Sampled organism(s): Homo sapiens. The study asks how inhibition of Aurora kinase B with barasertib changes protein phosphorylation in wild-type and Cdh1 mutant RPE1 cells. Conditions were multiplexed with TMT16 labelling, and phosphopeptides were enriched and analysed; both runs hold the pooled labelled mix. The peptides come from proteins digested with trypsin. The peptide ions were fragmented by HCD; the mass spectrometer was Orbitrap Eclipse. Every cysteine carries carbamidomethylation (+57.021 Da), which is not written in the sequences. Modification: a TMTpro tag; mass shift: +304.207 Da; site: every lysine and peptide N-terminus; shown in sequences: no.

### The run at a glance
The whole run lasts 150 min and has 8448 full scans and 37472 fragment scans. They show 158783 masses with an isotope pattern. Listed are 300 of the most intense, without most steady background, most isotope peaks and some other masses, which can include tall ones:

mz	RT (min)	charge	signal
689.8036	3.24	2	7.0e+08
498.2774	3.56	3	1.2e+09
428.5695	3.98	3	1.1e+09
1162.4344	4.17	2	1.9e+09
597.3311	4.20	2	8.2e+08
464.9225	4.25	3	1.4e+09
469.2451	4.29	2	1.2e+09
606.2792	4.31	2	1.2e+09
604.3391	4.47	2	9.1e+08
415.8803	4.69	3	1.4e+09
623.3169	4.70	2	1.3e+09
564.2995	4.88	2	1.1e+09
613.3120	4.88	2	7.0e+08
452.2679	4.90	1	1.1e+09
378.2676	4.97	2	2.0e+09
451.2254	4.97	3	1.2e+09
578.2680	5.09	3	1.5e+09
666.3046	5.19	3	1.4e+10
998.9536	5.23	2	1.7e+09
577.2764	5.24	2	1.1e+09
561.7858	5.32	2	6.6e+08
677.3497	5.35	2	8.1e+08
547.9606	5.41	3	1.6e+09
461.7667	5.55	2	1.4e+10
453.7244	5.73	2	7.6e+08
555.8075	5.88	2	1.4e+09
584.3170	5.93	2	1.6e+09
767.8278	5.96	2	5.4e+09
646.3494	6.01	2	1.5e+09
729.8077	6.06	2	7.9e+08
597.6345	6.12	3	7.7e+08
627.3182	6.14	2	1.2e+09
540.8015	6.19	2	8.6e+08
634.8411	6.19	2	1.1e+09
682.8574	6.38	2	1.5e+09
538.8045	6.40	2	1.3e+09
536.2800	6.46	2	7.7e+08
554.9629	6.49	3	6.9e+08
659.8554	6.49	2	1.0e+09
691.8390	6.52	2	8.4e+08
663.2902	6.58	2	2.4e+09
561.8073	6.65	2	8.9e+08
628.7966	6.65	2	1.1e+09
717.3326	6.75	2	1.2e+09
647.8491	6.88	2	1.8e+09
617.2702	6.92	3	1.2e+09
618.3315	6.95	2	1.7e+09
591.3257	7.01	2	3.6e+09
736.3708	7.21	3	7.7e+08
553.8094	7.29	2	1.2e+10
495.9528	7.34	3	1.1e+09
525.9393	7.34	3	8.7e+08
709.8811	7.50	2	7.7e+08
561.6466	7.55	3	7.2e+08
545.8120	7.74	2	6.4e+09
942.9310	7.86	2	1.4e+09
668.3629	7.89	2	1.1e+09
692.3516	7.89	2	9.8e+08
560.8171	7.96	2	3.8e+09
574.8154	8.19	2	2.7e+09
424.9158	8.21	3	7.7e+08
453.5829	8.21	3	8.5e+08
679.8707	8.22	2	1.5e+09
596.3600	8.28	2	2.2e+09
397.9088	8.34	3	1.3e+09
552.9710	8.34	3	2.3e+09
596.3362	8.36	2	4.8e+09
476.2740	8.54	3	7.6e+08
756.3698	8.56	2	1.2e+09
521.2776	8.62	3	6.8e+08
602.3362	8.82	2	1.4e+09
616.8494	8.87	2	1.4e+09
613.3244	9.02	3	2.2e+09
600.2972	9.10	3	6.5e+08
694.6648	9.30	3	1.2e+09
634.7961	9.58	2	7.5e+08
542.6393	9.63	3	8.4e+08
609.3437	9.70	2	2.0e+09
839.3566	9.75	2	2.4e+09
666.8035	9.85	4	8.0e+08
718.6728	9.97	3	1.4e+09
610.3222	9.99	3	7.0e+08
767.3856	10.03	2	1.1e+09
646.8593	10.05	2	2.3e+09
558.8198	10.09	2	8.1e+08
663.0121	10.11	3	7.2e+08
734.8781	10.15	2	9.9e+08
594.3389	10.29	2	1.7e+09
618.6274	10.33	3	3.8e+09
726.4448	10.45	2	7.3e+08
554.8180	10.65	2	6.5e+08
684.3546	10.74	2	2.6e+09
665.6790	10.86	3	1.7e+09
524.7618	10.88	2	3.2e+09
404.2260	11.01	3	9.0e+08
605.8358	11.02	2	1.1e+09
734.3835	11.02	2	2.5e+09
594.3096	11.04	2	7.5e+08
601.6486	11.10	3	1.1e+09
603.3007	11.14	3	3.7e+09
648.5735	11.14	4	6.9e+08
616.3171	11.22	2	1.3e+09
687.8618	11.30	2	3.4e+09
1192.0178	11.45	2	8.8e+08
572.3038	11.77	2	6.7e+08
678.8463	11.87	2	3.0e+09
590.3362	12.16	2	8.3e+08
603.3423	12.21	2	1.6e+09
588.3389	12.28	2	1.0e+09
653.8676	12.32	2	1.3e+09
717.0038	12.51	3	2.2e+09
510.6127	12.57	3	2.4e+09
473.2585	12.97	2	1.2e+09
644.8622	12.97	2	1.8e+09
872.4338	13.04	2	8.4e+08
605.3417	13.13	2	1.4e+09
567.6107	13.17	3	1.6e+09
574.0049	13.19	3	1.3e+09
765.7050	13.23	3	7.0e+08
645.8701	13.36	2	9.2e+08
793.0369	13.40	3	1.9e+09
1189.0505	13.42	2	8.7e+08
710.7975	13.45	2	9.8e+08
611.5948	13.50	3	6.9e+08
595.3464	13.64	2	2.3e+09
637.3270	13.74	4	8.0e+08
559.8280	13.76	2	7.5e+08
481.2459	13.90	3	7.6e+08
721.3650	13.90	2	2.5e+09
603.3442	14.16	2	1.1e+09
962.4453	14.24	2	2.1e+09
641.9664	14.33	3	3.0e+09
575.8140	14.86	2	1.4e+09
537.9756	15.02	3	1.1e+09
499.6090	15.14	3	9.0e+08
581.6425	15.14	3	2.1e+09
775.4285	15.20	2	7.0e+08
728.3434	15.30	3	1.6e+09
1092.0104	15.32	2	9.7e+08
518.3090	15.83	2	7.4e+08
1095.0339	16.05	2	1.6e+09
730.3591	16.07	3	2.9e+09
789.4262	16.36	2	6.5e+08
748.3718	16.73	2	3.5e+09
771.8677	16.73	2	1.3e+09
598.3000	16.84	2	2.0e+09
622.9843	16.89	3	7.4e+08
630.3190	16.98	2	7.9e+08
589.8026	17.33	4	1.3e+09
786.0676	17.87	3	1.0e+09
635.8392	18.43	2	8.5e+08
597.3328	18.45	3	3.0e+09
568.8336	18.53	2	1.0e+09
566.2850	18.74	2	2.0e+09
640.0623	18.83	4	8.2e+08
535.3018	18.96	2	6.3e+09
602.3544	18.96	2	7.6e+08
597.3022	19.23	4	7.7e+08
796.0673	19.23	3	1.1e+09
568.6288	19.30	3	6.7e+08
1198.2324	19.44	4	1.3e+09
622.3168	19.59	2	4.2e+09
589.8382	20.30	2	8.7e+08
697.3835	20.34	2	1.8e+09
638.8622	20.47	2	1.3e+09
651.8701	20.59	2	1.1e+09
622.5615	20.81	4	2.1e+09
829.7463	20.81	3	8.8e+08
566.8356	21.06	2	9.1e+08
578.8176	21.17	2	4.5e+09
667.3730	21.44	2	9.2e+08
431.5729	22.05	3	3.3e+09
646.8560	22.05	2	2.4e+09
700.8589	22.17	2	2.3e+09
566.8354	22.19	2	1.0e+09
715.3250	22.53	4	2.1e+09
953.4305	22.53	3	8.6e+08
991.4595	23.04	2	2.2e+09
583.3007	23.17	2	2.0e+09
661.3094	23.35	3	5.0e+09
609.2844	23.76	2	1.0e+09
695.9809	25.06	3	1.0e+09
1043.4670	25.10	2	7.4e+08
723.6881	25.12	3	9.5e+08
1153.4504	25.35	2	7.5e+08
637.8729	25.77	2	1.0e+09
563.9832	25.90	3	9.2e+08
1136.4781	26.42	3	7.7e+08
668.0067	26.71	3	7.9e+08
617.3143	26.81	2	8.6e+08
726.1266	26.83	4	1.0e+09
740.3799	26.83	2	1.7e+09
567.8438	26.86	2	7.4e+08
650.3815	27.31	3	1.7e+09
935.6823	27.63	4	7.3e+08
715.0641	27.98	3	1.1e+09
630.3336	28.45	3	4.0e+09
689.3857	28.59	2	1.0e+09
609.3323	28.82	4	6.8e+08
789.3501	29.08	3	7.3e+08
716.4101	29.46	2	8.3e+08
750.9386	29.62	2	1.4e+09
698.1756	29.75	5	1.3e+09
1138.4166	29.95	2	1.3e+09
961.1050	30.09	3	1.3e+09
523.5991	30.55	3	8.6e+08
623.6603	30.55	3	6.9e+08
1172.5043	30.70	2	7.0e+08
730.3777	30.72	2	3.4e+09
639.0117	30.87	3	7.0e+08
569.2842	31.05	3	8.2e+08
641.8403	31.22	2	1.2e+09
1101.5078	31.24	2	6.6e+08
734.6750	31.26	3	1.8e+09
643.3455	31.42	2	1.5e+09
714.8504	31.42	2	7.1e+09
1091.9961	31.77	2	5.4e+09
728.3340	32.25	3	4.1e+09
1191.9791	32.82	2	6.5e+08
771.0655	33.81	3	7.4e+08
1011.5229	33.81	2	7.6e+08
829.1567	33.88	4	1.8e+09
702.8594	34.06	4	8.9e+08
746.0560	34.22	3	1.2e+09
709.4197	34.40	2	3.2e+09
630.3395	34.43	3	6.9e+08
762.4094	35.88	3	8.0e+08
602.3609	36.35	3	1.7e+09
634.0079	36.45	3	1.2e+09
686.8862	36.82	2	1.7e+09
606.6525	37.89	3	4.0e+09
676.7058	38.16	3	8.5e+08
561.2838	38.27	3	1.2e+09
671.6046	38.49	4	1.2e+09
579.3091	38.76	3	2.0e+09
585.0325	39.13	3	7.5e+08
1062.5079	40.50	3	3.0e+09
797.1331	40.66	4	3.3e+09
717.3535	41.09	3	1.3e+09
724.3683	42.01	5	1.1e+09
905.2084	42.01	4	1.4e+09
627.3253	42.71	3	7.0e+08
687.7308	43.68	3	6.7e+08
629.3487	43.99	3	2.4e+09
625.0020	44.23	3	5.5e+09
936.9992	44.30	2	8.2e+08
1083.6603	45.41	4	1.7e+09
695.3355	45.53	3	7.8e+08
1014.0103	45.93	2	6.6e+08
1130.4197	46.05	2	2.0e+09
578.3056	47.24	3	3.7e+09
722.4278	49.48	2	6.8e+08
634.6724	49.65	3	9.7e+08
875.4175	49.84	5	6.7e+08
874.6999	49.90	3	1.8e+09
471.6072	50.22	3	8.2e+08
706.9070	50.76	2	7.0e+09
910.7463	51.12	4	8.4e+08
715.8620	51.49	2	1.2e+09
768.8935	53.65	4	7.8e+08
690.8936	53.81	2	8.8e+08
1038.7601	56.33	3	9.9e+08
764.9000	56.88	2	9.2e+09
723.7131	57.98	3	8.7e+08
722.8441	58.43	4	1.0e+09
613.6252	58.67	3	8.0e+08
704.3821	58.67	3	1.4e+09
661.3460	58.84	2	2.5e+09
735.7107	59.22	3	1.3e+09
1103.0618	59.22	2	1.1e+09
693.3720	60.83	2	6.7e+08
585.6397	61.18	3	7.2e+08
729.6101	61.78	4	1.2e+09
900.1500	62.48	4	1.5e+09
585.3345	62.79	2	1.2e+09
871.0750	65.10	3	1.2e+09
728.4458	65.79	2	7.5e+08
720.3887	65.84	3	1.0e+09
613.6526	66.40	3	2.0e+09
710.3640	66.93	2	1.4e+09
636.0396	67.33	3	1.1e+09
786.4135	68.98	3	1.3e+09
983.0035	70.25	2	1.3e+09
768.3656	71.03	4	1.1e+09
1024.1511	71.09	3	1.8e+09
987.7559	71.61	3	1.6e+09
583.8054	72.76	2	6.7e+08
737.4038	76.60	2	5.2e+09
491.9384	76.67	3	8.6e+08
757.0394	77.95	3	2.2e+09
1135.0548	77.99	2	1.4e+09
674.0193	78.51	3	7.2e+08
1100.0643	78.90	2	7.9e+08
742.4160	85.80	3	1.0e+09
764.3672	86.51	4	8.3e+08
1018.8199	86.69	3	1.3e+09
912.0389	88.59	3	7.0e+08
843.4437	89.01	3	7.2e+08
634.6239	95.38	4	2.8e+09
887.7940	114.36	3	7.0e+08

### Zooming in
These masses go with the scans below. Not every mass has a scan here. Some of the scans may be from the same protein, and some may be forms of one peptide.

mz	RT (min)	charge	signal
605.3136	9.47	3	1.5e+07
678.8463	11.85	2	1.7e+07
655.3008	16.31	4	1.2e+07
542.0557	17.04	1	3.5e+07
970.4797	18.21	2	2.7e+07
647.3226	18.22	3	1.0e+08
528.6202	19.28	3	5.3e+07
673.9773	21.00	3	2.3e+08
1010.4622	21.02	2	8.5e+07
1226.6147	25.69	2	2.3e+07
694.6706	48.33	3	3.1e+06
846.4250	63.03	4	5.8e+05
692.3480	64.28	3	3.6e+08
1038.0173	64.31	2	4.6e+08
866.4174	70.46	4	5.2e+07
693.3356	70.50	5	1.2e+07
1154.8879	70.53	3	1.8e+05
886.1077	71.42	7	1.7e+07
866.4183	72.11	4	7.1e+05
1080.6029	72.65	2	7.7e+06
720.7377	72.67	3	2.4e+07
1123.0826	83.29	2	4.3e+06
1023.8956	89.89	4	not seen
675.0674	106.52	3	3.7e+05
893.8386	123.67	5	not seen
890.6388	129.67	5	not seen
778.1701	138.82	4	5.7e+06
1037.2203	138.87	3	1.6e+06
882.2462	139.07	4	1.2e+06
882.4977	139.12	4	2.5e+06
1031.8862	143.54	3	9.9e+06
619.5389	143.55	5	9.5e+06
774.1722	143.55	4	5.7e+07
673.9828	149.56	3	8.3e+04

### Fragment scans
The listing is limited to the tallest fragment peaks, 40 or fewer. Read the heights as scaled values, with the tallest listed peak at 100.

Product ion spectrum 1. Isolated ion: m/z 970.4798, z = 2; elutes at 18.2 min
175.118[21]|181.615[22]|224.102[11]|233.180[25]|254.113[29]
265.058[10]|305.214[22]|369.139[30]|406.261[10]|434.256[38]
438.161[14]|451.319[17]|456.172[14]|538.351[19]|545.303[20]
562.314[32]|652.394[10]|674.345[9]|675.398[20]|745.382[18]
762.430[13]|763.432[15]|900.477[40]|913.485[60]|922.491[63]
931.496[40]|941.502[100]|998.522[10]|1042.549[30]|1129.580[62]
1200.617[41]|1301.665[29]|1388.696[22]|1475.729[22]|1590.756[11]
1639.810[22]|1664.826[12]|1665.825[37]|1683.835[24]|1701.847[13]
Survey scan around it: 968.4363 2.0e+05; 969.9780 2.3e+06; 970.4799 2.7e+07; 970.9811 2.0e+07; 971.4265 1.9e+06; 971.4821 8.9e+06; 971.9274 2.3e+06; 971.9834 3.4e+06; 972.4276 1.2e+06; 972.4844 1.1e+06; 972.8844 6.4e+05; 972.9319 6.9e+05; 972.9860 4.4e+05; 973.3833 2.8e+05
Ions assigned:
mz,ion
434.256,b1
562.314,b2
305.214,cleaved tag
675.398,b3
538.351,y2
451.319,y1
763.432,y4-H2O
762.430,b4
406.261,a1
652.394,y3
Assignment: EQLST(+79.97)SEENSK (55%) / EQLSTS(+79.97)EENSK (40%) / EQLS(+79.97)TSEENSK (5%)
The peaks do not settle the modification site.

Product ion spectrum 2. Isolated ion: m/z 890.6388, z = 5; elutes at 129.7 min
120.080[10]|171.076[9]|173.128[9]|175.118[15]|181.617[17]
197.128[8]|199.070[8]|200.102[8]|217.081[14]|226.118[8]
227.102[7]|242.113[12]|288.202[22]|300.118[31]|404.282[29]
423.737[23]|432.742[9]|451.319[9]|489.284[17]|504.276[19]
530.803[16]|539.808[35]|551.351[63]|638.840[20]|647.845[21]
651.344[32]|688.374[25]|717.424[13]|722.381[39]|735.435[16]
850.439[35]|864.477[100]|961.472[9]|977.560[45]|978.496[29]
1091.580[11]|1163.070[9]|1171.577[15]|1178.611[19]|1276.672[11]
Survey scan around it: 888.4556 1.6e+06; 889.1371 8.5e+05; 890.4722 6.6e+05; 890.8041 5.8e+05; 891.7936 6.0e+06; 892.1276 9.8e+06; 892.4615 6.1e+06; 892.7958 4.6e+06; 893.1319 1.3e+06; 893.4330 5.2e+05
Ions assigned:
mz,ion
864.477,b5
551.351,b2
977.560,b6
722.381,y6
850.439,y7
651.344,y5
978.496,y8
404.282,b1
288.202,y2
1178.611,y10
504.276,y4
735.435,b4
1171.577,y22-H3PO4 2+
175.118,y1
217.081,int. SE
717.424,b4-H2O
242.113,int. SPG
1091.580,y9
1276.672,b9-H2O
120.080,immonium F
961.472,y8-NH3
199.070,int. SE-H2O
200.102,int. AQ
Assignment: VFPSEITDTVAASTAQSPGMNLSHSASS(+79.97)LSLQQAFSELR (20%) / VFPSEITDTVAASTAQSPGMNLSHSAS(+79.97)SLSLQQAFSELR (20%) / VFPSEITDTVAASTAQSPGMNLSHS(+79.97)ASSLSLQQAFSELR (15%) / VFPSEITDTVAASTAQSPGMNLS(+79.97)HSASSLSLQQAFSELR (15%)
The peaks do not settle the modification site.

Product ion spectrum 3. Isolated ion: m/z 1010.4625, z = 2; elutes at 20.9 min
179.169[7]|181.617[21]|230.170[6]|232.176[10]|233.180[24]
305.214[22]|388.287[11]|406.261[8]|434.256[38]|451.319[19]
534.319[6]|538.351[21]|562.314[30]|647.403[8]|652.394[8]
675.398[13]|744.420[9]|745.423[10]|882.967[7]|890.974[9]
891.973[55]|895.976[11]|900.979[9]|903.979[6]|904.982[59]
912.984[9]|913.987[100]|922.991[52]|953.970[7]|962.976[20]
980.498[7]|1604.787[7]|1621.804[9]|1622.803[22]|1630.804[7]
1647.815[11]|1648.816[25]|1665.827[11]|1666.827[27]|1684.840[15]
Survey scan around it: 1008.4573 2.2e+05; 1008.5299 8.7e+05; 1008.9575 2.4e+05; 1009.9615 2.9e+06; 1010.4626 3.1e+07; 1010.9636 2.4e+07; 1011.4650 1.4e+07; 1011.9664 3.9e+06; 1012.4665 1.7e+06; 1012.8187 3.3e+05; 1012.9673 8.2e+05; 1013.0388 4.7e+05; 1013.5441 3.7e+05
Ions assigned:
mz,ion
434.256,b1
562.314,b2
305.214,cleaved tag
538.351,y2
451.319,y1
675.398,b3
744.420,b4-H3PO4
652.394,y3
406.261,a1
647.403,a3
534.319,a2
Assignment: EQLS(+79.97)TS(+79.97)EENSK (50%) / EQLS(+79.97)T(+79.97)SEENSK (35%) / EQLST(+79.97)S(+79.97)EENSK (15%)
The peaks do not settle the modification site.

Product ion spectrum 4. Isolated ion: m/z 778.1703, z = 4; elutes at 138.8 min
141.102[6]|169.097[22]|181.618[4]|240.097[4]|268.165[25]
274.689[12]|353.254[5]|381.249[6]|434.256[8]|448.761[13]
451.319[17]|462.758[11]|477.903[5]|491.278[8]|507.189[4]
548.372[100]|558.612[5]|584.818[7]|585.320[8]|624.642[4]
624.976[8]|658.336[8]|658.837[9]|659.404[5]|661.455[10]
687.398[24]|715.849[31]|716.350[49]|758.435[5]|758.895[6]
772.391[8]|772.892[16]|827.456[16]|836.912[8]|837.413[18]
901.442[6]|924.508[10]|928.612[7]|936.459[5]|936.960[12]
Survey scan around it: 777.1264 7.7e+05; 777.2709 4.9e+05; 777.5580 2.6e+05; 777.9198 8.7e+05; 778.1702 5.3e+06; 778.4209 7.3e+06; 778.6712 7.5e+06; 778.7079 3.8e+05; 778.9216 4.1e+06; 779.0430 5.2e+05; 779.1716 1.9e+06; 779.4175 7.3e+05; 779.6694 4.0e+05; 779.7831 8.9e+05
Ions assigned:
mz,ion
548.372,y2
268.165,int. PVA
687.398,b4
169.097,int. PA
451.319,y1
827.456,b6-H3PO4
274.689,y2 2+
924.508,b7-H3PO4
661.455,y3
434.256,b1
491.278,b2
928.612,y6
141.102,int. PA-CO
381.249,int. AVLP
659.404,a4
758.435,b5
507.189,int. PFM(+15.99)D
Assignment: EGPVAS(+79.97)PPFM(+15.99)DLEQAVLPAVIPK (90%)

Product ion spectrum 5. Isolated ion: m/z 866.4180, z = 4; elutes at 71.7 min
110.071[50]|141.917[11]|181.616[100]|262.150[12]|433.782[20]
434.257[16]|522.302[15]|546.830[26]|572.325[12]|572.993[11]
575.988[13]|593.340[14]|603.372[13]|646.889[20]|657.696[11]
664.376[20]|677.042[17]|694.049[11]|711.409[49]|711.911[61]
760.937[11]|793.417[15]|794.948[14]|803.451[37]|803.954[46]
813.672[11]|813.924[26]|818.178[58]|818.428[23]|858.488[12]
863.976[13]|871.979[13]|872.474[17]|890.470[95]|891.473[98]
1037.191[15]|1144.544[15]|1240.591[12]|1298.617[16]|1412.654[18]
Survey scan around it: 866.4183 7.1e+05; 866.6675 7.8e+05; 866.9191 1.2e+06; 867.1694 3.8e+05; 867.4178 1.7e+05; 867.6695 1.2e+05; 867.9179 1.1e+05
Ions assigned:
mz,ion
891.473,y8 isotope
890.470,y8
711.911,b7 2+ isotope
110.071,immonium H
711.409,b7 2+
803.954,b9 2+ isotope
803.451,b9 2+
546.830,b4 2+
664.376,y6
433.782,b2 2+
646.889,b6 2+
872.474,b10 2+ isotope
434.257,b1
522.302,y4
793.417,y7
593.340,y5
603.372,b5 2+
871.979,b10 2+
262.150,y2
Assignment: EKPELSEPSHLNGPS(+79.97)S(+79.97)DPEAAFLSR (98%)

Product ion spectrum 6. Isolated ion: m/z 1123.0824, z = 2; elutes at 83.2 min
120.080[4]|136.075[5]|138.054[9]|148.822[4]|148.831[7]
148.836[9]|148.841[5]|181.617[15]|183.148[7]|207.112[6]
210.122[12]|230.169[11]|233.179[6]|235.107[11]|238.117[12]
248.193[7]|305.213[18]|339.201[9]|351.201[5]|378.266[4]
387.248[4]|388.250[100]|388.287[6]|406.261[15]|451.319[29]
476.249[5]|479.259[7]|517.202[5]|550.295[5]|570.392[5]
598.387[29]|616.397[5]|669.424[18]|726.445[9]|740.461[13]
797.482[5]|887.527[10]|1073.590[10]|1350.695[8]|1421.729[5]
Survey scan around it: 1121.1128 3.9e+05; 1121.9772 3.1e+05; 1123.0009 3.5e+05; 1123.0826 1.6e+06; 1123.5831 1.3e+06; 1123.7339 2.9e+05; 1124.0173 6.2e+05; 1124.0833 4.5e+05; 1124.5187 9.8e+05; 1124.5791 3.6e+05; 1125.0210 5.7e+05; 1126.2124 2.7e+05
Ions assigned: no ion series assigned
Assignment: no peptide assigned

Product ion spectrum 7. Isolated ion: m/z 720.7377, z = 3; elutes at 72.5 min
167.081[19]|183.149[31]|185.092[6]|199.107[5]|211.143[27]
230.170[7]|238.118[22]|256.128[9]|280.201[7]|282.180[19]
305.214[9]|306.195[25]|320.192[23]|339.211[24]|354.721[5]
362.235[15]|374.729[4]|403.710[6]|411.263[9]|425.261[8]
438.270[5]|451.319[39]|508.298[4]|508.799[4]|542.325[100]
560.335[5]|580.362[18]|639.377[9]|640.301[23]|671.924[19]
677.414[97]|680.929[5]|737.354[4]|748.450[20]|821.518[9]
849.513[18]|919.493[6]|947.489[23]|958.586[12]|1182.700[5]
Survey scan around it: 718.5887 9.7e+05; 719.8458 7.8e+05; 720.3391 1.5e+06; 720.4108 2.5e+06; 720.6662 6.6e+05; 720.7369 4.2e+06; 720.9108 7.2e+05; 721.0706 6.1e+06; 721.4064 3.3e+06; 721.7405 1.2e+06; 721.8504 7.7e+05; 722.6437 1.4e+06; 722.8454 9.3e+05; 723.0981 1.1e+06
Ions assigned:
mz,ion
542.325,b3-H3PO4
677.414,y3
451.319,y1
183.149,int. PL-CO
211.143,int. PL
339.211,y3 2+
947.489,b6
640.301,b3
238.118,int. PSA-H2O
748.450,y4
282.180,int. APL
167.081,int. PS-H2O
580.362,y2
849.513,b6-H3PO4
362.235,b1
958.586,y6
256.128,int. PSA
305.214,cleaved tag
639.377,b4-H3PO4
185.092,int. PS
919.493,a6
374.729,y4 2+
737.354,b4
Assignment: GPT(+79.97)PPLPSAPLAPEK (99%)

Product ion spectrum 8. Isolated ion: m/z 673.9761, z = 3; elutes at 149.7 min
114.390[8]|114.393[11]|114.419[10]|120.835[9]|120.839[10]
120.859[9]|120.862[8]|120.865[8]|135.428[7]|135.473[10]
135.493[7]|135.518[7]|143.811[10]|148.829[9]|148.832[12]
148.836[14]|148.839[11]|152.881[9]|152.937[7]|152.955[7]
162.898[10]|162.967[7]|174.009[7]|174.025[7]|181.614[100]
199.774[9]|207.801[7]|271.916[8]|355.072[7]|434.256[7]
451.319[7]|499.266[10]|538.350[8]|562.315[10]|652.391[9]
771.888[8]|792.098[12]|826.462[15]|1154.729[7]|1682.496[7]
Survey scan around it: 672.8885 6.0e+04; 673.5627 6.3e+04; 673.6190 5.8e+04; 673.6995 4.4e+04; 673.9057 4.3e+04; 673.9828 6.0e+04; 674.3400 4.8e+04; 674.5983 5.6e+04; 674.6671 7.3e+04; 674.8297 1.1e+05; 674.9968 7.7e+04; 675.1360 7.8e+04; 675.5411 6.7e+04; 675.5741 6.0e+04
Ions assigned:
mz,ion
562.315,b2
652.391,y3
538.350,y2
451.319,y1
434.256,b1
Assignment: EQLS(+79.97)TS(+79.97)EENSK (40%) / EQLS(+79.97)T(+79.97)SEENSK (30%) / EQLST(+79.97)S(+79.97)EENSK (20%)
The peaks do not settle the modification site.

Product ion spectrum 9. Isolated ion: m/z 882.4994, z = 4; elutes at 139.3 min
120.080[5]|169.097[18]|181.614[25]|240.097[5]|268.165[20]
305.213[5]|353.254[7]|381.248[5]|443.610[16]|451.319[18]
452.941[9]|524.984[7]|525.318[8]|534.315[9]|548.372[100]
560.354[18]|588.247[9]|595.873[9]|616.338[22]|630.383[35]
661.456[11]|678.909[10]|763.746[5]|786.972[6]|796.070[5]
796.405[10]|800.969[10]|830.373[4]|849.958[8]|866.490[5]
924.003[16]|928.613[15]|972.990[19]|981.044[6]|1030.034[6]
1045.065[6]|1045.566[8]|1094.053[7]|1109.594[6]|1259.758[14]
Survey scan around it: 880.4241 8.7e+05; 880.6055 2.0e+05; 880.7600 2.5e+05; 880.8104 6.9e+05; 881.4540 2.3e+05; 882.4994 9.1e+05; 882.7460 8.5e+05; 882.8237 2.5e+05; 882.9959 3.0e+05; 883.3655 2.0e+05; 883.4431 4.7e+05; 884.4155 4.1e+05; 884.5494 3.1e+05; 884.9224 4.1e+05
Ions assigned:
mz,ion
548.372,y2
630.383,b7-H3PO4 2+
268.165,int. PVA
972.990,b12 2+
169.097,int. PA
560.354,b5 2+
451.319,y1
924.003,b12-H3PO4 2+
928.613,y6
1259.758,b7-H3PO4
661.456,y3
678.909,b8-H3PO4 2+
800.969,b10-H3PO4 2+
588.247,int. PPFMD
595.873,b6 2+
849.958,b10 2+
1045.566,b14-H3PO4 2+ isotope
1094.053,b14 2+
1045.065,b14-H3PO4 2+
305.213,cleaved tag
381.248,int. AVLP
120.080,immonium F
866.490,b11-H3PO4 2+
Assignment: KEGPVAS(+79.97)PPFMDLEQAVLPAVIPK via the M+1 peak (98%)

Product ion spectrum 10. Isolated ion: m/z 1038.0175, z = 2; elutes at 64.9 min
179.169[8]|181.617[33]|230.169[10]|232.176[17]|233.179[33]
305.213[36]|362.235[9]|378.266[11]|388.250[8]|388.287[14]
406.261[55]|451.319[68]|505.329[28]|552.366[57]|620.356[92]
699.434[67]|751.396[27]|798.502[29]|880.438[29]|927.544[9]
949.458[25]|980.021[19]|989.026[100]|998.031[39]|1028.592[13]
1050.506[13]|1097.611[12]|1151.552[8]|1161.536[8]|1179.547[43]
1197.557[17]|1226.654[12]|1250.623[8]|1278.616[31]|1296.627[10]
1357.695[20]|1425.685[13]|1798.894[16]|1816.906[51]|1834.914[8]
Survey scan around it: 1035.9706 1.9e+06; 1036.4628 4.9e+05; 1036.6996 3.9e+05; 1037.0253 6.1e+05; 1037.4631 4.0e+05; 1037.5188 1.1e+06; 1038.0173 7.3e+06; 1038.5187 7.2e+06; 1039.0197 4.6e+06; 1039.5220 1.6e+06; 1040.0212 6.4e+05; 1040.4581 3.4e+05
Ions assigned:
mz,ion
989.026,precursor-H3PO4 2+
620.356,b3
451.319,y1
699.434,y3
552.366,y2
406.261,b1
1179.547,b8-H3PO4
305.213,cleaved tag
1278.616,b9-H3PO4
798.502,y4
880.438,b5
505.329,b2
751.396,b4
949.458,b6-H3PO4
1357.695,y9-H3PO4
1050.506,b7-H3PO4
1028.592,y6
1425.685,b10-H3PO4
1097.611,y7-H3PO4
1226.654,y8-H3PO4
378.266,a1
927.544,y5
Assignment: TVDMES(+79.97)TEVFTK (98%)

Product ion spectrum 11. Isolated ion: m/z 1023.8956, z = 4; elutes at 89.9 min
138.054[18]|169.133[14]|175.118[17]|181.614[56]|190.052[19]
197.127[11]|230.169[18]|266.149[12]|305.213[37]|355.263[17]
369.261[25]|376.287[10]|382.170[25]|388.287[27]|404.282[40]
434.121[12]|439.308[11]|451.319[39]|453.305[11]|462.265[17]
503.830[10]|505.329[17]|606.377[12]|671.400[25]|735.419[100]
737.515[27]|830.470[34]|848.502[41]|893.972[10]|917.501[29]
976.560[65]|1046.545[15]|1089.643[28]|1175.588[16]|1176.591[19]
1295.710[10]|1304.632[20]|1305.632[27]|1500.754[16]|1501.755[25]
Ions assigned: no ion series assigned
Assignment: unassigned

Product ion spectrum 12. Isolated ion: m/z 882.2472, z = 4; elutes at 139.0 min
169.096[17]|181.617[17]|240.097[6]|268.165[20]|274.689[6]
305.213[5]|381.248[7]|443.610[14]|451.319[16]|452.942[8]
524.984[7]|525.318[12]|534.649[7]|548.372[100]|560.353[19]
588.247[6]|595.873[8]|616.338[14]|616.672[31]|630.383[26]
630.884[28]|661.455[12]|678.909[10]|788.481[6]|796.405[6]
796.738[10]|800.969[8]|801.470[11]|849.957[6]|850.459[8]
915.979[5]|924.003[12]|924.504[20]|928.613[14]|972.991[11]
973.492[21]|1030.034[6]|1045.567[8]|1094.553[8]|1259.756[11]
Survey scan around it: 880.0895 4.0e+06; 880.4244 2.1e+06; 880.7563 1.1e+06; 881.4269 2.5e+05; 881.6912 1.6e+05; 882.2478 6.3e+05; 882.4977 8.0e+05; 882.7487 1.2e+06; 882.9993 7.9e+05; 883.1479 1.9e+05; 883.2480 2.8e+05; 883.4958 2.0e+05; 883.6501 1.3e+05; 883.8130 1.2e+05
Relative to scan 4, the neutral mass is about 416.31 Da heavier. Recurring here: that scan's y1, y2, y2 2+, y3 and y6.
Ions assigned:
mz,ion
548.372,y2
630.884,b7-H3PO4 2+ isotope
630.383,b7-H3PO4 2+
973.492,b12 2+ isotope
924.504,b12-H3PO4 2+ isotope
268.165,int. PVA
560.353,b5 2+
169.096,int. PA
451.319,y1
928.613,y6
661.455,y3
924.003,b12-H3PO4 2+
1259.756,b7-H3PO4
801.470,b10-H3PO4 2+ isotope
972.991,b12 2+
678.909,b8-H3PO4 2+
595.873,b6 2+
800.969,b10-H3PO4 2+
850.459,b10 2+ isotope
381.248,int. AVLP
274.689,y2 2+
588.247,int. PPFMD
849.957,b10 2+
305.213,cleaved tag
Assignment: KEGPVAS(+79.97)PPFMDLEQAVLPAVIPK (90%)

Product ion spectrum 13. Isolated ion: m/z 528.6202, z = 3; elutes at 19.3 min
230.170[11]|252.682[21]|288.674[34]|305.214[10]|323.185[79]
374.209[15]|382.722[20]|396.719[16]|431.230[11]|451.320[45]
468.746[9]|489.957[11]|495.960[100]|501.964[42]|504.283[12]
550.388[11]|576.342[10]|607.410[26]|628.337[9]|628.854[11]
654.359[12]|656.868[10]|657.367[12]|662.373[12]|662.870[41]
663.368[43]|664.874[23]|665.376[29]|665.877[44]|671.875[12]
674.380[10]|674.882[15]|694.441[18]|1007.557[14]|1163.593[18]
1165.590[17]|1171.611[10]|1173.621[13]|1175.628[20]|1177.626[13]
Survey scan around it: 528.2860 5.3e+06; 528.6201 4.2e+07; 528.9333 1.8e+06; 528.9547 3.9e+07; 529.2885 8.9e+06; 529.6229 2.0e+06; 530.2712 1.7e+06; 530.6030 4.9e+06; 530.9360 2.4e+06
Ions assigned:
mz,ion
495.960,precursor-H3PO4 3+
323.185,b3-H3PO4 2+
451.320,y1
288.674,b2 2+
607.410,y3
694.441,y4
396.719,b4-H3PO4 2+
550.388,y2
576.342,b2
305.214,cleaved tag
468.746,b6-H3PO4 2+
Assignment: RDS(+79.97)FSGVK (99%)

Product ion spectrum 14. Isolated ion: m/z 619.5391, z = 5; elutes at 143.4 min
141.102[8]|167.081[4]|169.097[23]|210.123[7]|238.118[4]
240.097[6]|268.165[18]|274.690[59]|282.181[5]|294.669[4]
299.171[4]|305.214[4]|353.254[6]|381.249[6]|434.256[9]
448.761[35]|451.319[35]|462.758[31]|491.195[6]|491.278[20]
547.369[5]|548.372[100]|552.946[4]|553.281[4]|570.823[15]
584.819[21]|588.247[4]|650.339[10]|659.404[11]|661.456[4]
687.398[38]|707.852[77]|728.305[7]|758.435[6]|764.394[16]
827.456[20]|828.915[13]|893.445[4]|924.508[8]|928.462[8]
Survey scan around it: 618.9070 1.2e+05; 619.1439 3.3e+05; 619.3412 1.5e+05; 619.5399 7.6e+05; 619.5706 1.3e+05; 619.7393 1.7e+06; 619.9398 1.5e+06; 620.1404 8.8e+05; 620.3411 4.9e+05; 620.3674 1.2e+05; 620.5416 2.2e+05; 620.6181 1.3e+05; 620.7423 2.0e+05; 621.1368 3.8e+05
Relative to scan 4, the neutral mass is about 15.99 Da lighter. Shared peaks include scan 4's b1, b2, b4, b5, y1, y2, y2 2+ and y3.
Ions assigned:
mz,ion
548.372,y2
274.690,y2 2+
687.398,b4
451.319,y1
169.097,int. PA
491.278,b2
827.456,b6-H3PO4
268.165,int. PVA
659.404,a4
434.256,b1
924.508,b7-H3PO4
141.102,int. PA-CO
381.249,int. AVLP
758.435,b5
491.195,int. PFMD
282.181,int. LPA
305.214,cleaved tag
661.456,y3
588.247,int. PPFMD
299.171,int. QAV
Assignment: EGPVAS(+79.97)PPFMDLEQAVLPAVIPK (90%)

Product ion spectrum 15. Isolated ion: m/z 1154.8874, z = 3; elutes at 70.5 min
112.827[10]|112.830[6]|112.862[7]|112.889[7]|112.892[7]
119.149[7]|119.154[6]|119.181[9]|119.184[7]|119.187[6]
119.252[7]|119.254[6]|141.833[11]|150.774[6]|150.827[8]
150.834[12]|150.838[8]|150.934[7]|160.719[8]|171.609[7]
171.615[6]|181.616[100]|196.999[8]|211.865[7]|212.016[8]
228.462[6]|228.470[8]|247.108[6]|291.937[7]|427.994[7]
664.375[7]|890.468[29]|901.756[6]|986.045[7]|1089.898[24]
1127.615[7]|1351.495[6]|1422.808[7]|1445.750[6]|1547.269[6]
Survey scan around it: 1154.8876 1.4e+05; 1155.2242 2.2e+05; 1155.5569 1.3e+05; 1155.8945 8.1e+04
Ions assigned:
mz,ion
890.468,y8
664.375,y6
Assignment: EKPELS(+79.97)EPSHLNGPSS(+79.97)DPEAAFLSR (15%) / EKPELS(+79.97)EPSHLNGPS(+79.97)SDPEAAFLSR (15%) / EKPELSEPS(+79.97)HLNGPSS(+79.97)DPEAAFLSR (10%) / EKPELSEPS(+79.97)HLNGPS(+79.97)SDPEAAFLSR (10%)
The peaks do not settle the modification site.

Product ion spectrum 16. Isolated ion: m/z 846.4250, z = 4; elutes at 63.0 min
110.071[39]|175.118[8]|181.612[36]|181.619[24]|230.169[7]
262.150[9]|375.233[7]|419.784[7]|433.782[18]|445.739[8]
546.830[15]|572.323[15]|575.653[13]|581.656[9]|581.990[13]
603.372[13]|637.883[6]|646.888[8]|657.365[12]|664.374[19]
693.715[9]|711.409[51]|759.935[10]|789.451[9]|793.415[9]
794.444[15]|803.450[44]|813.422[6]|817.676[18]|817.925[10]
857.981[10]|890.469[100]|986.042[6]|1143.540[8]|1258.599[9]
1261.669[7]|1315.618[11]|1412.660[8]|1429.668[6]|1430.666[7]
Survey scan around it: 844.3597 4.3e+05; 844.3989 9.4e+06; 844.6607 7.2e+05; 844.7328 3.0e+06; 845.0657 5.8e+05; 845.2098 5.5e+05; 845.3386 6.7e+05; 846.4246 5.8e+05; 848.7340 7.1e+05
Relative to scan 5, this peptide measures about 79.97 Da lighter. Recurring here: scan 5's b5 2+, b6 2+, b7 2+, b9 2+, y2, y6, y7 and y8.
Ions assigned:
mz,ion
890.469,y8
711.409,b7 2+
803.450,b9 2+
110.071,immonium H
664.374,y6
433.782,b2 2+
546.830,b4 2+
794.444,b9-H2O 2+
581.990,b10 3+ isotope
603.372,b5 2+
657.365,b12 3+
1315.618,y13-H3PO4
759.935,b8 2+
581.656,b10 3+
1258.599,y12-H3PO4
793.415,y7
262.150,y2
445.739,y8 2+
646.888,b6 2+
175.118,y1
1430.666,y14-H3PO4 isotope
375.233,y3
637.883,b6-H2O 2+
1429.668,y14-H3PO4
Assignment: EKPELSEPSHLNGPS(+79.97)SDPEAAFLSR (50%) / EKPELSEPSHLNGPSS(+79.97)DPEAAFLSR (45%)
The peaks do not settle the modification site.

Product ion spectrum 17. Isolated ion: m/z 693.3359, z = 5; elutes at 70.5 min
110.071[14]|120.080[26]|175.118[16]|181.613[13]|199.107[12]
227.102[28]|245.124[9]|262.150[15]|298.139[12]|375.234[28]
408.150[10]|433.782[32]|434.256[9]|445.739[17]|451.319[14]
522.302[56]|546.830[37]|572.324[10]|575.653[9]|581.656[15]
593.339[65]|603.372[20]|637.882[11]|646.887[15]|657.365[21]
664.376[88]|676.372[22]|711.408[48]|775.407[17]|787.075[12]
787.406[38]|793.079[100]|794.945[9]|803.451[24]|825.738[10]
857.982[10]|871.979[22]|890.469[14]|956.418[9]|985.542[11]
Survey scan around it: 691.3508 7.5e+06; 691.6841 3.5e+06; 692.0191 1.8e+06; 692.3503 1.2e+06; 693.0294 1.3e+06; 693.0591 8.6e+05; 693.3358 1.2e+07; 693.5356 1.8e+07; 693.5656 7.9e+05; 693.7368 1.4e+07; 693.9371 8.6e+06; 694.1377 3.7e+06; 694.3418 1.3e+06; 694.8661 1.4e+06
Same neutral mass as scan 5, at another charge. The peaks in common include that scan's b7 2+, b9 2+, b10 2+, y2, y4, y5, y6 and y8.
Ions assigned:
mz,ion
664.376,y6
593.339,y5
522.302,y4
711.408,b7 2+
546.830,b4 2+
433.782,b2 2+
375.234,y3
227.102,int. PE
120.080,immonium F
803.451,b9 2+
676.372,b13 3+
871.979,b10 2+
657.365,b12 3+
603.372,b5 2+
445.739,y8 2+
775.407,y7-H2O
175.118,y1
581.656,b10 3+
262.150,y2
646.887,b6 2+
890.469,y8
110.071,immonium H
199.107,int. PE-CO
298.139,int. PEA
985.542,b12 2+
637.882,b6-H2O 2+
245.124,y2-NH3
434.256,b1
Assignment: EKPELSEPSHLNGPS(+79.97)S(+79.97)DPEAAFLSR (99%)

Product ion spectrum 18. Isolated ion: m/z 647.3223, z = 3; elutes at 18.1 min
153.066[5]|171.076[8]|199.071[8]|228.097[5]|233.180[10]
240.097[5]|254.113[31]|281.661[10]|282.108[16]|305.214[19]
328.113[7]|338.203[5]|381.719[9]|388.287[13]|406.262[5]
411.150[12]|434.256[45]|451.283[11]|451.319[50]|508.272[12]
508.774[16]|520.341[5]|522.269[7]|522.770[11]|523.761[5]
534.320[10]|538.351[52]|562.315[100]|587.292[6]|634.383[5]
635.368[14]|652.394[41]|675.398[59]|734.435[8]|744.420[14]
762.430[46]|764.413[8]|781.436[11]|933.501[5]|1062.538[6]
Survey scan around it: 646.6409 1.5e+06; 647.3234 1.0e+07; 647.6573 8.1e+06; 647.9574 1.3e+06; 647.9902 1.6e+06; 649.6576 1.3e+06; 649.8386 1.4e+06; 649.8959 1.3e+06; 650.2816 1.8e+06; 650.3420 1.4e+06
Ions assigned:
mz,ion
562.315,b2
675.398,b3
538.351,y2
451.319,y1
762.430,b4
434.256,b1
652.394,y3
305.214,cleaved tag
744.420,b4-H2O
635.368,y3-NH3
781.436,y4
534.320,a2
764.413,y4-NH3
734.435,a4
406.262,a1
520.341,y2-H2O
634.383,y3-H2O
Assignment: EQLSTS(+79.97)EENSK (80%) / EQLST(+79.97)SEENSK (15%)
The peaks do not settle the modification site.

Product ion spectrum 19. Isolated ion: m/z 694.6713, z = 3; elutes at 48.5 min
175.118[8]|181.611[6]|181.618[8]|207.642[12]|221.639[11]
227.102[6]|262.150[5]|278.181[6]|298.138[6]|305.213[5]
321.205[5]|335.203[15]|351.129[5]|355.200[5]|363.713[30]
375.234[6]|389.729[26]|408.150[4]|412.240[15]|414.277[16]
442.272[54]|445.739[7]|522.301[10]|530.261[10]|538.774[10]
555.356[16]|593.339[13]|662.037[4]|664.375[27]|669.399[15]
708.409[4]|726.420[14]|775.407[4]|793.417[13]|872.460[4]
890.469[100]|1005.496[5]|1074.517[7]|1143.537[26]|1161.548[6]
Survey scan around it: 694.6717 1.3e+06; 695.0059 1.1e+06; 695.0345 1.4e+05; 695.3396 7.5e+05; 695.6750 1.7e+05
Relative to scan 5, this peptide measures about 1380.65 Da lighter. Recurring here: scan 5's y2, y4, y5, y6, y7 and y8.
Ions assigned:
mz,ion
890.469,y8
442.272,b1
363.713,b4 2+
664.375,y6
414.277,a1
555.356,b2
412.240,b5 2+
669.399,b3
335.203,b3 2+
726.420,b4
793.417,y7
593.339,y5
221.639,b1 2+
522.301,y4
175.118,y1
1074.517,y10-H3PO4
445.739,y8 2+
227.102,int. PE
1161.548,y11-H3PO4
298.138,int. PEA
375.234,y3
278.181,b2 2+
1005.496,y9
355.200,b4-NH3 2+
262.150,y2
305.213,cleaved tag
872.460,y8-H2O
708.409,b4-H2O
775.407,y7-H2O
Assignment: HLNGPSS(+79.97)DPEAAFLSR (90%) / HLNGPS(+79.97)SDPEAAFLSR (10%)
The peaks do not settle the modification site.

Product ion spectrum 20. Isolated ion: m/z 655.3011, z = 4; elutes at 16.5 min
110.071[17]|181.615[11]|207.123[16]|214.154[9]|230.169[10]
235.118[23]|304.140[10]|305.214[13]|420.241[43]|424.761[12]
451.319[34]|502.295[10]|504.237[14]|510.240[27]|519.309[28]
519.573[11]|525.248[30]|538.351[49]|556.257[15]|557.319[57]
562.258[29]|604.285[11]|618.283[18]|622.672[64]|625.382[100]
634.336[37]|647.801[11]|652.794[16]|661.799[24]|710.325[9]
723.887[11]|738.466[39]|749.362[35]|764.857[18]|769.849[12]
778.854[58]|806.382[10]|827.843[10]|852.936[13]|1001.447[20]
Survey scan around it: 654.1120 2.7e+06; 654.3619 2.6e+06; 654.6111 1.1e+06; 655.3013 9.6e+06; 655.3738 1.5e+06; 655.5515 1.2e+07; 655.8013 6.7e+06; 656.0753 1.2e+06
Ions assigned:
mz,ion
625.382,y3
538.351,y2
420.241,b1
738.466,y4
634.336,b3
749.362,b4
451.319,y1
519.309,b2
235.118,int. PH
1001.447,y16-H3PO4 2+
110.071,immonium H
207.123,int. PH-CO
305.214,cleaved tag
424.761,y5-H2O 2+
502.295,y6 2+
806.382,b5
827.843,b13-H3PO4 2+
Assignment: DVDDGSGS(+79.97)PHS(+79.97)PHQLSSK (65%) / DVDDGS(+79.97)GSPHS(+79.97)PHQLSSK (20%) / DVDDGS(+79.97)GS(+79.97)PHSPHQLSSK (10%)
The peaks do not settle the modification site.

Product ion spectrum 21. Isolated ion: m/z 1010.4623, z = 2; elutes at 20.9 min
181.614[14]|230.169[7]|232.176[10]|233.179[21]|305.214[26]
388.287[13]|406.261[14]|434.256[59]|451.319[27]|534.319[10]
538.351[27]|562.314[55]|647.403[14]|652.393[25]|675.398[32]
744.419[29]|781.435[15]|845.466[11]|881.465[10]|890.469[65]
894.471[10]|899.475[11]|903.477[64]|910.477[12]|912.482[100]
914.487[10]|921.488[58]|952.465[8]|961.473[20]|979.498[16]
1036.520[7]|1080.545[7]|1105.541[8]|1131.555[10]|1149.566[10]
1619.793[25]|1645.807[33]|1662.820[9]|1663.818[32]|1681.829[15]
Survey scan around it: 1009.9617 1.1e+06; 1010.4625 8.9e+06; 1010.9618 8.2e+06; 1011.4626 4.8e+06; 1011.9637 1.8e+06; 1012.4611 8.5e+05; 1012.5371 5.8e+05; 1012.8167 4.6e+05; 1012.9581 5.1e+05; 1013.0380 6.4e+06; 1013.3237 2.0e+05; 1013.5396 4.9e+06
Ions assigned:
mz,ion
434.256,b1
562.314,b2
675.398,b3
744.419,b4-H3PO4
538.351,y2
451.319,y1
305.214,cleaved tag
652.393,y3
961.473,precursor-H3PO4 2+
979.498,y6-H3PO4
781.435,y4
406.261,a1
647.403,a3
910.477,y5
845.466,b5-H3PO4
534.319,a2
1080.545,y7-H3PO4
Assignment: EQLS(+79.97)TS(+79.97)EENSK (98%)

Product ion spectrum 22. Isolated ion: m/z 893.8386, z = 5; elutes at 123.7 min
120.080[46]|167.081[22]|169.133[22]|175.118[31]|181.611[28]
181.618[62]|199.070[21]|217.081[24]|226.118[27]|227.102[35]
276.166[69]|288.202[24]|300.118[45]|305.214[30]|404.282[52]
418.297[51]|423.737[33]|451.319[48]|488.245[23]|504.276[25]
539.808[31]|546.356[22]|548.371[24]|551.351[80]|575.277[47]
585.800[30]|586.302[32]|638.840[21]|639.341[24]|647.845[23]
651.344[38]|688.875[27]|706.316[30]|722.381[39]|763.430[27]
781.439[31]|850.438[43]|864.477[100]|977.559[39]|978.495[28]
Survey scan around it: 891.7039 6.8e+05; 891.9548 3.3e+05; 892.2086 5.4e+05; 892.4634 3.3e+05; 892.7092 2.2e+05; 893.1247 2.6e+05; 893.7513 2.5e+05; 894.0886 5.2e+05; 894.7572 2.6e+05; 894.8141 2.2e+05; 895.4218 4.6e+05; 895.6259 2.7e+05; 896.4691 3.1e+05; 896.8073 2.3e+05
Ions assigned:
mz,ion
864.477,b5
551.351,b2
404.282,b1
120.080,immonium F
850.438,y7
722.381,y6
977.559,b6
651.344,y5
175.118,y1
305.214,cleaved tag
978.495,y8
504.276,y4
288.202,y2
Assignment: VFPSEITDTVAASTAQS(+79.97)PGM(+15.99)NLSHSASSLSLQQAFSELR (20%) / VFPSEITDTVAASTAQSPGM(+15.99)NLSHSASSLS(+79.97)LQQAFSELR (20%) / VFPSEITDTVAASTAQSPGM(+15.99)NLSHSASS(+79.97)LSLQQAFSELR (10%) / VFPSEITDTVAASTAQSPGM(+15.99)NLSHSAS(+79.97)SLSLQQAFSELR (10%)
The peaks do not settle the modification site.

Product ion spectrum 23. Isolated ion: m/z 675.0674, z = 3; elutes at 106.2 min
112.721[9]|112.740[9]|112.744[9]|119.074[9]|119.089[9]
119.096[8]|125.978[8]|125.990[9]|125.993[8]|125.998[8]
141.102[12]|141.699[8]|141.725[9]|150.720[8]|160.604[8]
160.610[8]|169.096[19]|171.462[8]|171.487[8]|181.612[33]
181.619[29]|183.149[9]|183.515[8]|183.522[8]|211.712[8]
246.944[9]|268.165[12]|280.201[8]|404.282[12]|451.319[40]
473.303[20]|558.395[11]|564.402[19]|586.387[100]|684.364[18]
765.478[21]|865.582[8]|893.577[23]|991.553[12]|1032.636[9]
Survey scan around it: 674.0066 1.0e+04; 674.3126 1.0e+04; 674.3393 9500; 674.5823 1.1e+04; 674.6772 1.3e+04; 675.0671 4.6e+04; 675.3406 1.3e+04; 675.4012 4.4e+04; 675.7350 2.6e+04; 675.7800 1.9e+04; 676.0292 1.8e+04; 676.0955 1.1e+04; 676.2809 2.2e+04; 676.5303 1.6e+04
Ions assigned:
mz,ion
586.387,b3-H3PO4
451.319,y1
893.577,b6-H3PO4
765.478,y4
473.303,b2-H3PO4
169.096,int. PA
564.402,y2
684.364,b3
404.282,b1
268.165,int. PAV
991.553,b6
141.102,int. PA-CO
1032.636,y7
Assignment: VS(+79.97)LPPIPAVSNIK (99%)

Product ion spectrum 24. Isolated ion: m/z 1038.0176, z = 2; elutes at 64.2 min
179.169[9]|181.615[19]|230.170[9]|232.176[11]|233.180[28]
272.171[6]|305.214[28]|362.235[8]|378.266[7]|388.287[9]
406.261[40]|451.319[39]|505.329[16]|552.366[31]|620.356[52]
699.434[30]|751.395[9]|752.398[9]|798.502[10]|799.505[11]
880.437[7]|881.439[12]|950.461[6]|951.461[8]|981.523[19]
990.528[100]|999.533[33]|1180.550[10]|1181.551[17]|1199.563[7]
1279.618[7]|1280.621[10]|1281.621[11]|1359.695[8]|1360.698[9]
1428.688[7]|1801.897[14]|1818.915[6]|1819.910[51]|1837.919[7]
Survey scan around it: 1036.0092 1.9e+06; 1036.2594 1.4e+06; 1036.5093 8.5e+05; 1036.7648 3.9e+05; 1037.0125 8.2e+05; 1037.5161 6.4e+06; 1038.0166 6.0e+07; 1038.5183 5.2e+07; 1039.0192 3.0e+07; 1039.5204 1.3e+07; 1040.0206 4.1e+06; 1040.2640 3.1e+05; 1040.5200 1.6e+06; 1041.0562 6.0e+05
Same precursor as scan 10. The peaks in common include that scan's b2, b3, b4, b5, y1, y2, y3 and y4.
Ions assigned:
mz,ion
620.356,b3
406.261,b1
451.319,y1
552.366,y2
699.434,y3
305.214,cleaved tag
505.329,b2
798.502,y4
751.395,b4
880.437,b5
378.266,a1
Assignment: TVDMES(+79.97)TEVFTK (75%) / TVDMEST(+79.97)EVFTK (25%)
The peaks do not settle the modification site.

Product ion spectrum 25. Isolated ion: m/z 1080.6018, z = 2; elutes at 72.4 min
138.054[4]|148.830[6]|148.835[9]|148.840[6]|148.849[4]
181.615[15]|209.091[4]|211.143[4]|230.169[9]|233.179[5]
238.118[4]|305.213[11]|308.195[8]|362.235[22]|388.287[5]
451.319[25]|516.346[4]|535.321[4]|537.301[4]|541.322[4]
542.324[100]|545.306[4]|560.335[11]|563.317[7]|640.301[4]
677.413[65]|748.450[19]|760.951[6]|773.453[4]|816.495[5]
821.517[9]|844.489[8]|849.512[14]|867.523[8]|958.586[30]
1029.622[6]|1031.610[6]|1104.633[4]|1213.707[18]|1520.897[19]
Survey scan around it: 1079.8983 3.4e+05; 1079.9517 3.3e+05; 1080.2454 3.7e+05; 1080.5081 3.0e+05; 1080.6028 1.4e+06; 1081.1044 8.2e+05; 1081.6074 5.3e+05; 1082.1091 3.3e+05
The same neutral mass as scan 7, at another charge and at about the same time. Recurring here: scan 7's b1, b3, y1, y3, y4 and y6.
Ions assigned:
mz,ion
542.324,b3-H3PO4
677.413,y3
958.586,y6
451.319,y1
362.235,b1
1520.897,y12
748.450,y4
1213.707,y9
849.512,b6-H3PO4
305.213,cleaved tag
308.195,int. PPL
563.317,int. PPLPSA
1031.610,precursor-H3PO4 2+
760.951,y12 2+
1029.622,y7
211.143,int. PL
537.301,int. PSAPLA
1104.633,b9-H3PO4
640.301,b3
Assignment: GPT(+79.97)PPLPSAPLAPEK (99%)

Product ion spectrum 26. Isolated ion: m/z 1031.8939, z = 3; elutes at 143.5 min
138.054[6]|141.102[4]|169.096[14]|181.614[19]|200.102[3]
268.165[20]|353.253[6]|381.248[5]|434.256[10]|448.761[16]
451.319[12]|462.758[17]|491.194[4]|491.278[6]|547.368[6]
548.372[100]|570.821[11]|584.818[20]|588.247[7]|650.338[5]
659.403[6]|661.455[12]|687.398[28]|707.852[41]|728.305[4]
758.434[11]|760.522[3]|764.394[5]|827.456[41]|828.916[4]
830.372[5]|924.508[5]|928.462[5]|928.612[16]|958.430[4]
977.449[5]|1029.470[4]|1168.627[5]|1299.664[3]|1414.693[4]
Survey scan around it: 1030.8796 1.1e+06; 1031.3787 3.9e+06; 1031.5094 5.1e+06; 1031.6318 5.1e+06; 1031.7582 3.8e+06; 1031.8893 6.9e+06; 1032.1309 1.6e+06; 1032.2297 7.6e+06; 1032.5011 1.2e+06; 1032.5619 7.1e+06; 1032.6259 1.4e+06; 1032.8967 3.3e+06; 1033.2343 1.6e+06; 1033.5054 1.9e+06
The same neutral mass as scan 14, in a different charge state and at about the same time. Shared peaks include scan 14's b1, b2, b4, b5, y1, y2 and y3.
Ions assigned:
mz,ion
548.372,y2
827.456,b6-H3PO4
687.398,b4
268.165,int. PVA
928.612,y6
169.096,int. PA
451.319,y1
661.455,y3
758.434,b5
434.256,b1
588.247,int. PPFMD
491.278,b2
659.403,a4
381.248,int. AVLP
924.508,b7-H3PO4
1414.693,b11-H3PO4
491.194,int. PFMD
141.102,int. PA-CO
1299.664,b10-H3PO4
200.102,int. QA
760.522,y4
Assignment: EGPVAS(+79.97)PPFMDLEQAVLPAVIPK (99%)

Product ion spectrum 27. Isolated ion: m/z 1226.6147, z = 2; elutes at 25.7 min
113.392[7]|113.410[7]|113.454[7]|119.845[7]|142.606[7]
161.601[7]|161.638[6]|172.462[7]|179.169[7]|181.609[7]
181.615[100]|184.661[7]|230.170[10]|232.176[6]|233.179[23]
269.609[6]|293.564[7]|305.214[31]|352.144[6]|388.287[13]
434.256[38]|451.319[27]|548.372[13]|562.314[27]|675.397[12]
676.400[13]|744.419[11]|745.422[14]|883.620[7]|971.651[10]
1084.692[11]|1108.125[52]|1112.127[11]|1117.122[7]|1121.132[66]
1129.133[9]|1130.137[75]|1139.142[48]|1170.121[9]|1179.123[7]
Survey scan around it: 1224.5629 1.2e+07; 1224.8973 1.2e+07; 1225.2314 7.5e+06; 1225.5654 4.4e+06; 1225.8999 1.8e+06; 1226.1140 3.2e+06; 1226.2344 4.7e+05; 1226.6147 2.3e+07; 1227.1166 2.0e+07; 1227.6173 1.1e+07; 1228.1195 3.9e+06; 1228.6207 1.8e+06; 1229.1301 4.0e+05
Ions assigned:
mz,ion
434.256,b1
305.214,cleaved tag
451.319,y1
562.314,b2
675.397,b3
1084.692,y4
744.419,b4-H3PO4
883.620,y2
Assignment: EQLS(+79.97)TS(+79.97)EENSKK (40%) / EQLS(+79.97)T(+79.97)SEENSKK (35%) / EQLST(+79.97)S(+79.97)EENSKK (15%) / EQLS(+79.97)TSEENS(+79.97)KK (5%)
The peaks do not settle the modification site.

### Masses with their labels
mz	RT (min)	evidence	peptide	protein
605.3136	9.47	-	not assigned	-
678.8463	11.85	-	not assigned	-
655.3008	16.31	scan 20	DVDDGSGS(+79.97)PHS(+79.97)PHQLSSK (site uncertain)	WNK1
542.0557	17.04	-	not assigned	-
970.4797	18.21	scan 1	EQLST(+79.97)SEENSK (site uncertain)	CSN1S2 of Bos taurus, a contaminant
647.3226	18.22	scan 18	EQLSTS(+79.97)EENSK (site uncertain)	CSN1S2 of Bos taurus, a contaminant
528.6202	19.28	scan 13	RDS(+79.97)FSGVK	ARID5B
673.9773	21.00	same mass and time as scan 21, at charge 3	EQLS(+79.97)TS(+79.97)EENSK	CSN1S2 of Bos taurus, a contaminant
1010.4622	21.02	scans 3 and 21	EQLS(+79.97)TS(+79.97)EENSK	CSN1S2 of Bos taurus, a contaminant
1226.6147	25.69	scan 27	EQLS(+79.97)TS(+79.97)EENSKK (site uncertain)	CSN1S2 of Bos taurus, a contaminant
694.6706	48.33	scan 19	HLNGPSS(+79.97)DPEAAFLSR (site uncertain)	WNK1
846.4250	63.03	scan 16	EKPELSEPSHLNGPS(+79.97)SDPEAAFLSR (site uncertain)	WNK1
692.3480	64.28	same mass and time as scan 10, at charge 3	TVDMES(+79.97)TEVFTK	CSN1S2 of Bos taurus, a contaminant
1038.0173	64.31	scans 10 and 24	TVDMES(+79.97)TEVFTK	CSN1S2 of Bos taurus, a contaminant
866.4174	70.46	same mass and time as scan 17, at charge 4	EKPELSEPSHLNGPS(+79.97)S(+79.97)DPEAAFLSR	WNK1
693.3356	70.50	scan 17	EKPELSEPSHLNGPS(+79.97)S(+79.97)DPEAAFLSR	WNK1
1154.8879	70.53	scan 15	EKPELS(+79.97)EPSHLNGPSS(+79.97)DPEAAFLSR (only a guess)	WNK1, if the peptide is right
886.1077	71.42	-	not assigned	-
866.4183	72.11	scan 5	EKPELSEPSHLNGPS(+79.97)S(+79.97)DPEAAFLSR	WNK1
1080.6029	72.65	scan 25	GPT(+79.97)PPLPSAPLAPEK	ARID5B
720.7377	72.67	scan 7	GPT(+79.97)PPLPSAPLAPEK	ARID5B
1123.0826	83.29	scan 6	not assigned	-
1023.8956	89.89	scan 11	not assigned	-
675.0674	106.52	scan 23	VS(+79.97)LPPIPAVSNIK	UBAP1
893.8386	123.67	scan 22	VFPSEITDTVAASTAQS(+79.97)PGM(+15.99)NLSHSASSLSLQQAFSELR (only a guess)	WNK1, if the peptide is right
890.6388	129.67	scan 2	VFPSEITDTVAASTAQSPGMNLSHSASS(+79.97)LSLQQAFSELR (only a guess)	WNK1, if the peptide is right
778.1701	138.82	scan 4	EGPVAS(+79.97)PPFM(+15.99)DLEQAVLPAVIPK	WNK1
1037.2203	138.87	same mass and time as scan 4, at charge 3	EGPVAS(+79.97)PPFM(+15.99)DLEQAVLPAVIPK	WNK1
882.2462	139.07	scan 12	KEGPVAS(+79.97)PPFMDLEQAVLPAVIPK	WNK1
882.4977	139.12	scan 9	KEGPVAS(+79.97)PPFMDLEQAVLPAVIPK via the M+1 peak	WNK1
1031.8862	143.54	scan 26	EGPVAS(+79.97)PPFMDLEQAVLPAVIPK	WNK1
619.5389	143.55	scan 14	EGPVAS(+79.97)PPFMDLEQAVLPAVIPK	WNK1
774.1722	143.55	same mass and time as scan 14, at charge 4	EGPVAS(+79.97)PPFMDLEQAVLPAVIPK	WNK1
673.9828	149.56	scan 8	EQLS(+79.97)TS(+79.97)EENSK (site uncertain)	CSN1S2 of Bos taurus, a contaminant

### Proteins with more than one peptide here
- Scans 1, 3, 8, 10, 18, 21, 24 and 27: 3 peptides of Alpha-S2-casein (CSN1S2, P02663, Bos taurus), a common contaminant. These scans cover residues 141-164 of its 222 residues.
- Scans 4, 5, 9, 12, 14, 16, 17, 19, 20 and 26: 5 peptides of Serine/threonine-protein kinase WNK1 (WNK1, Q9H4A3). These scans cover residues 1972-1995 and 1997-2039 of its 2382 residues. Scans 2, 15 and 22 may belong here too.
- Scans 7, 13 and 25: 2 peptides of AT-rich interactive domain-containing protein 5B (ARID5B, Q14865). These scans cover residues 262-269 and 537-551 of its 1188 residues.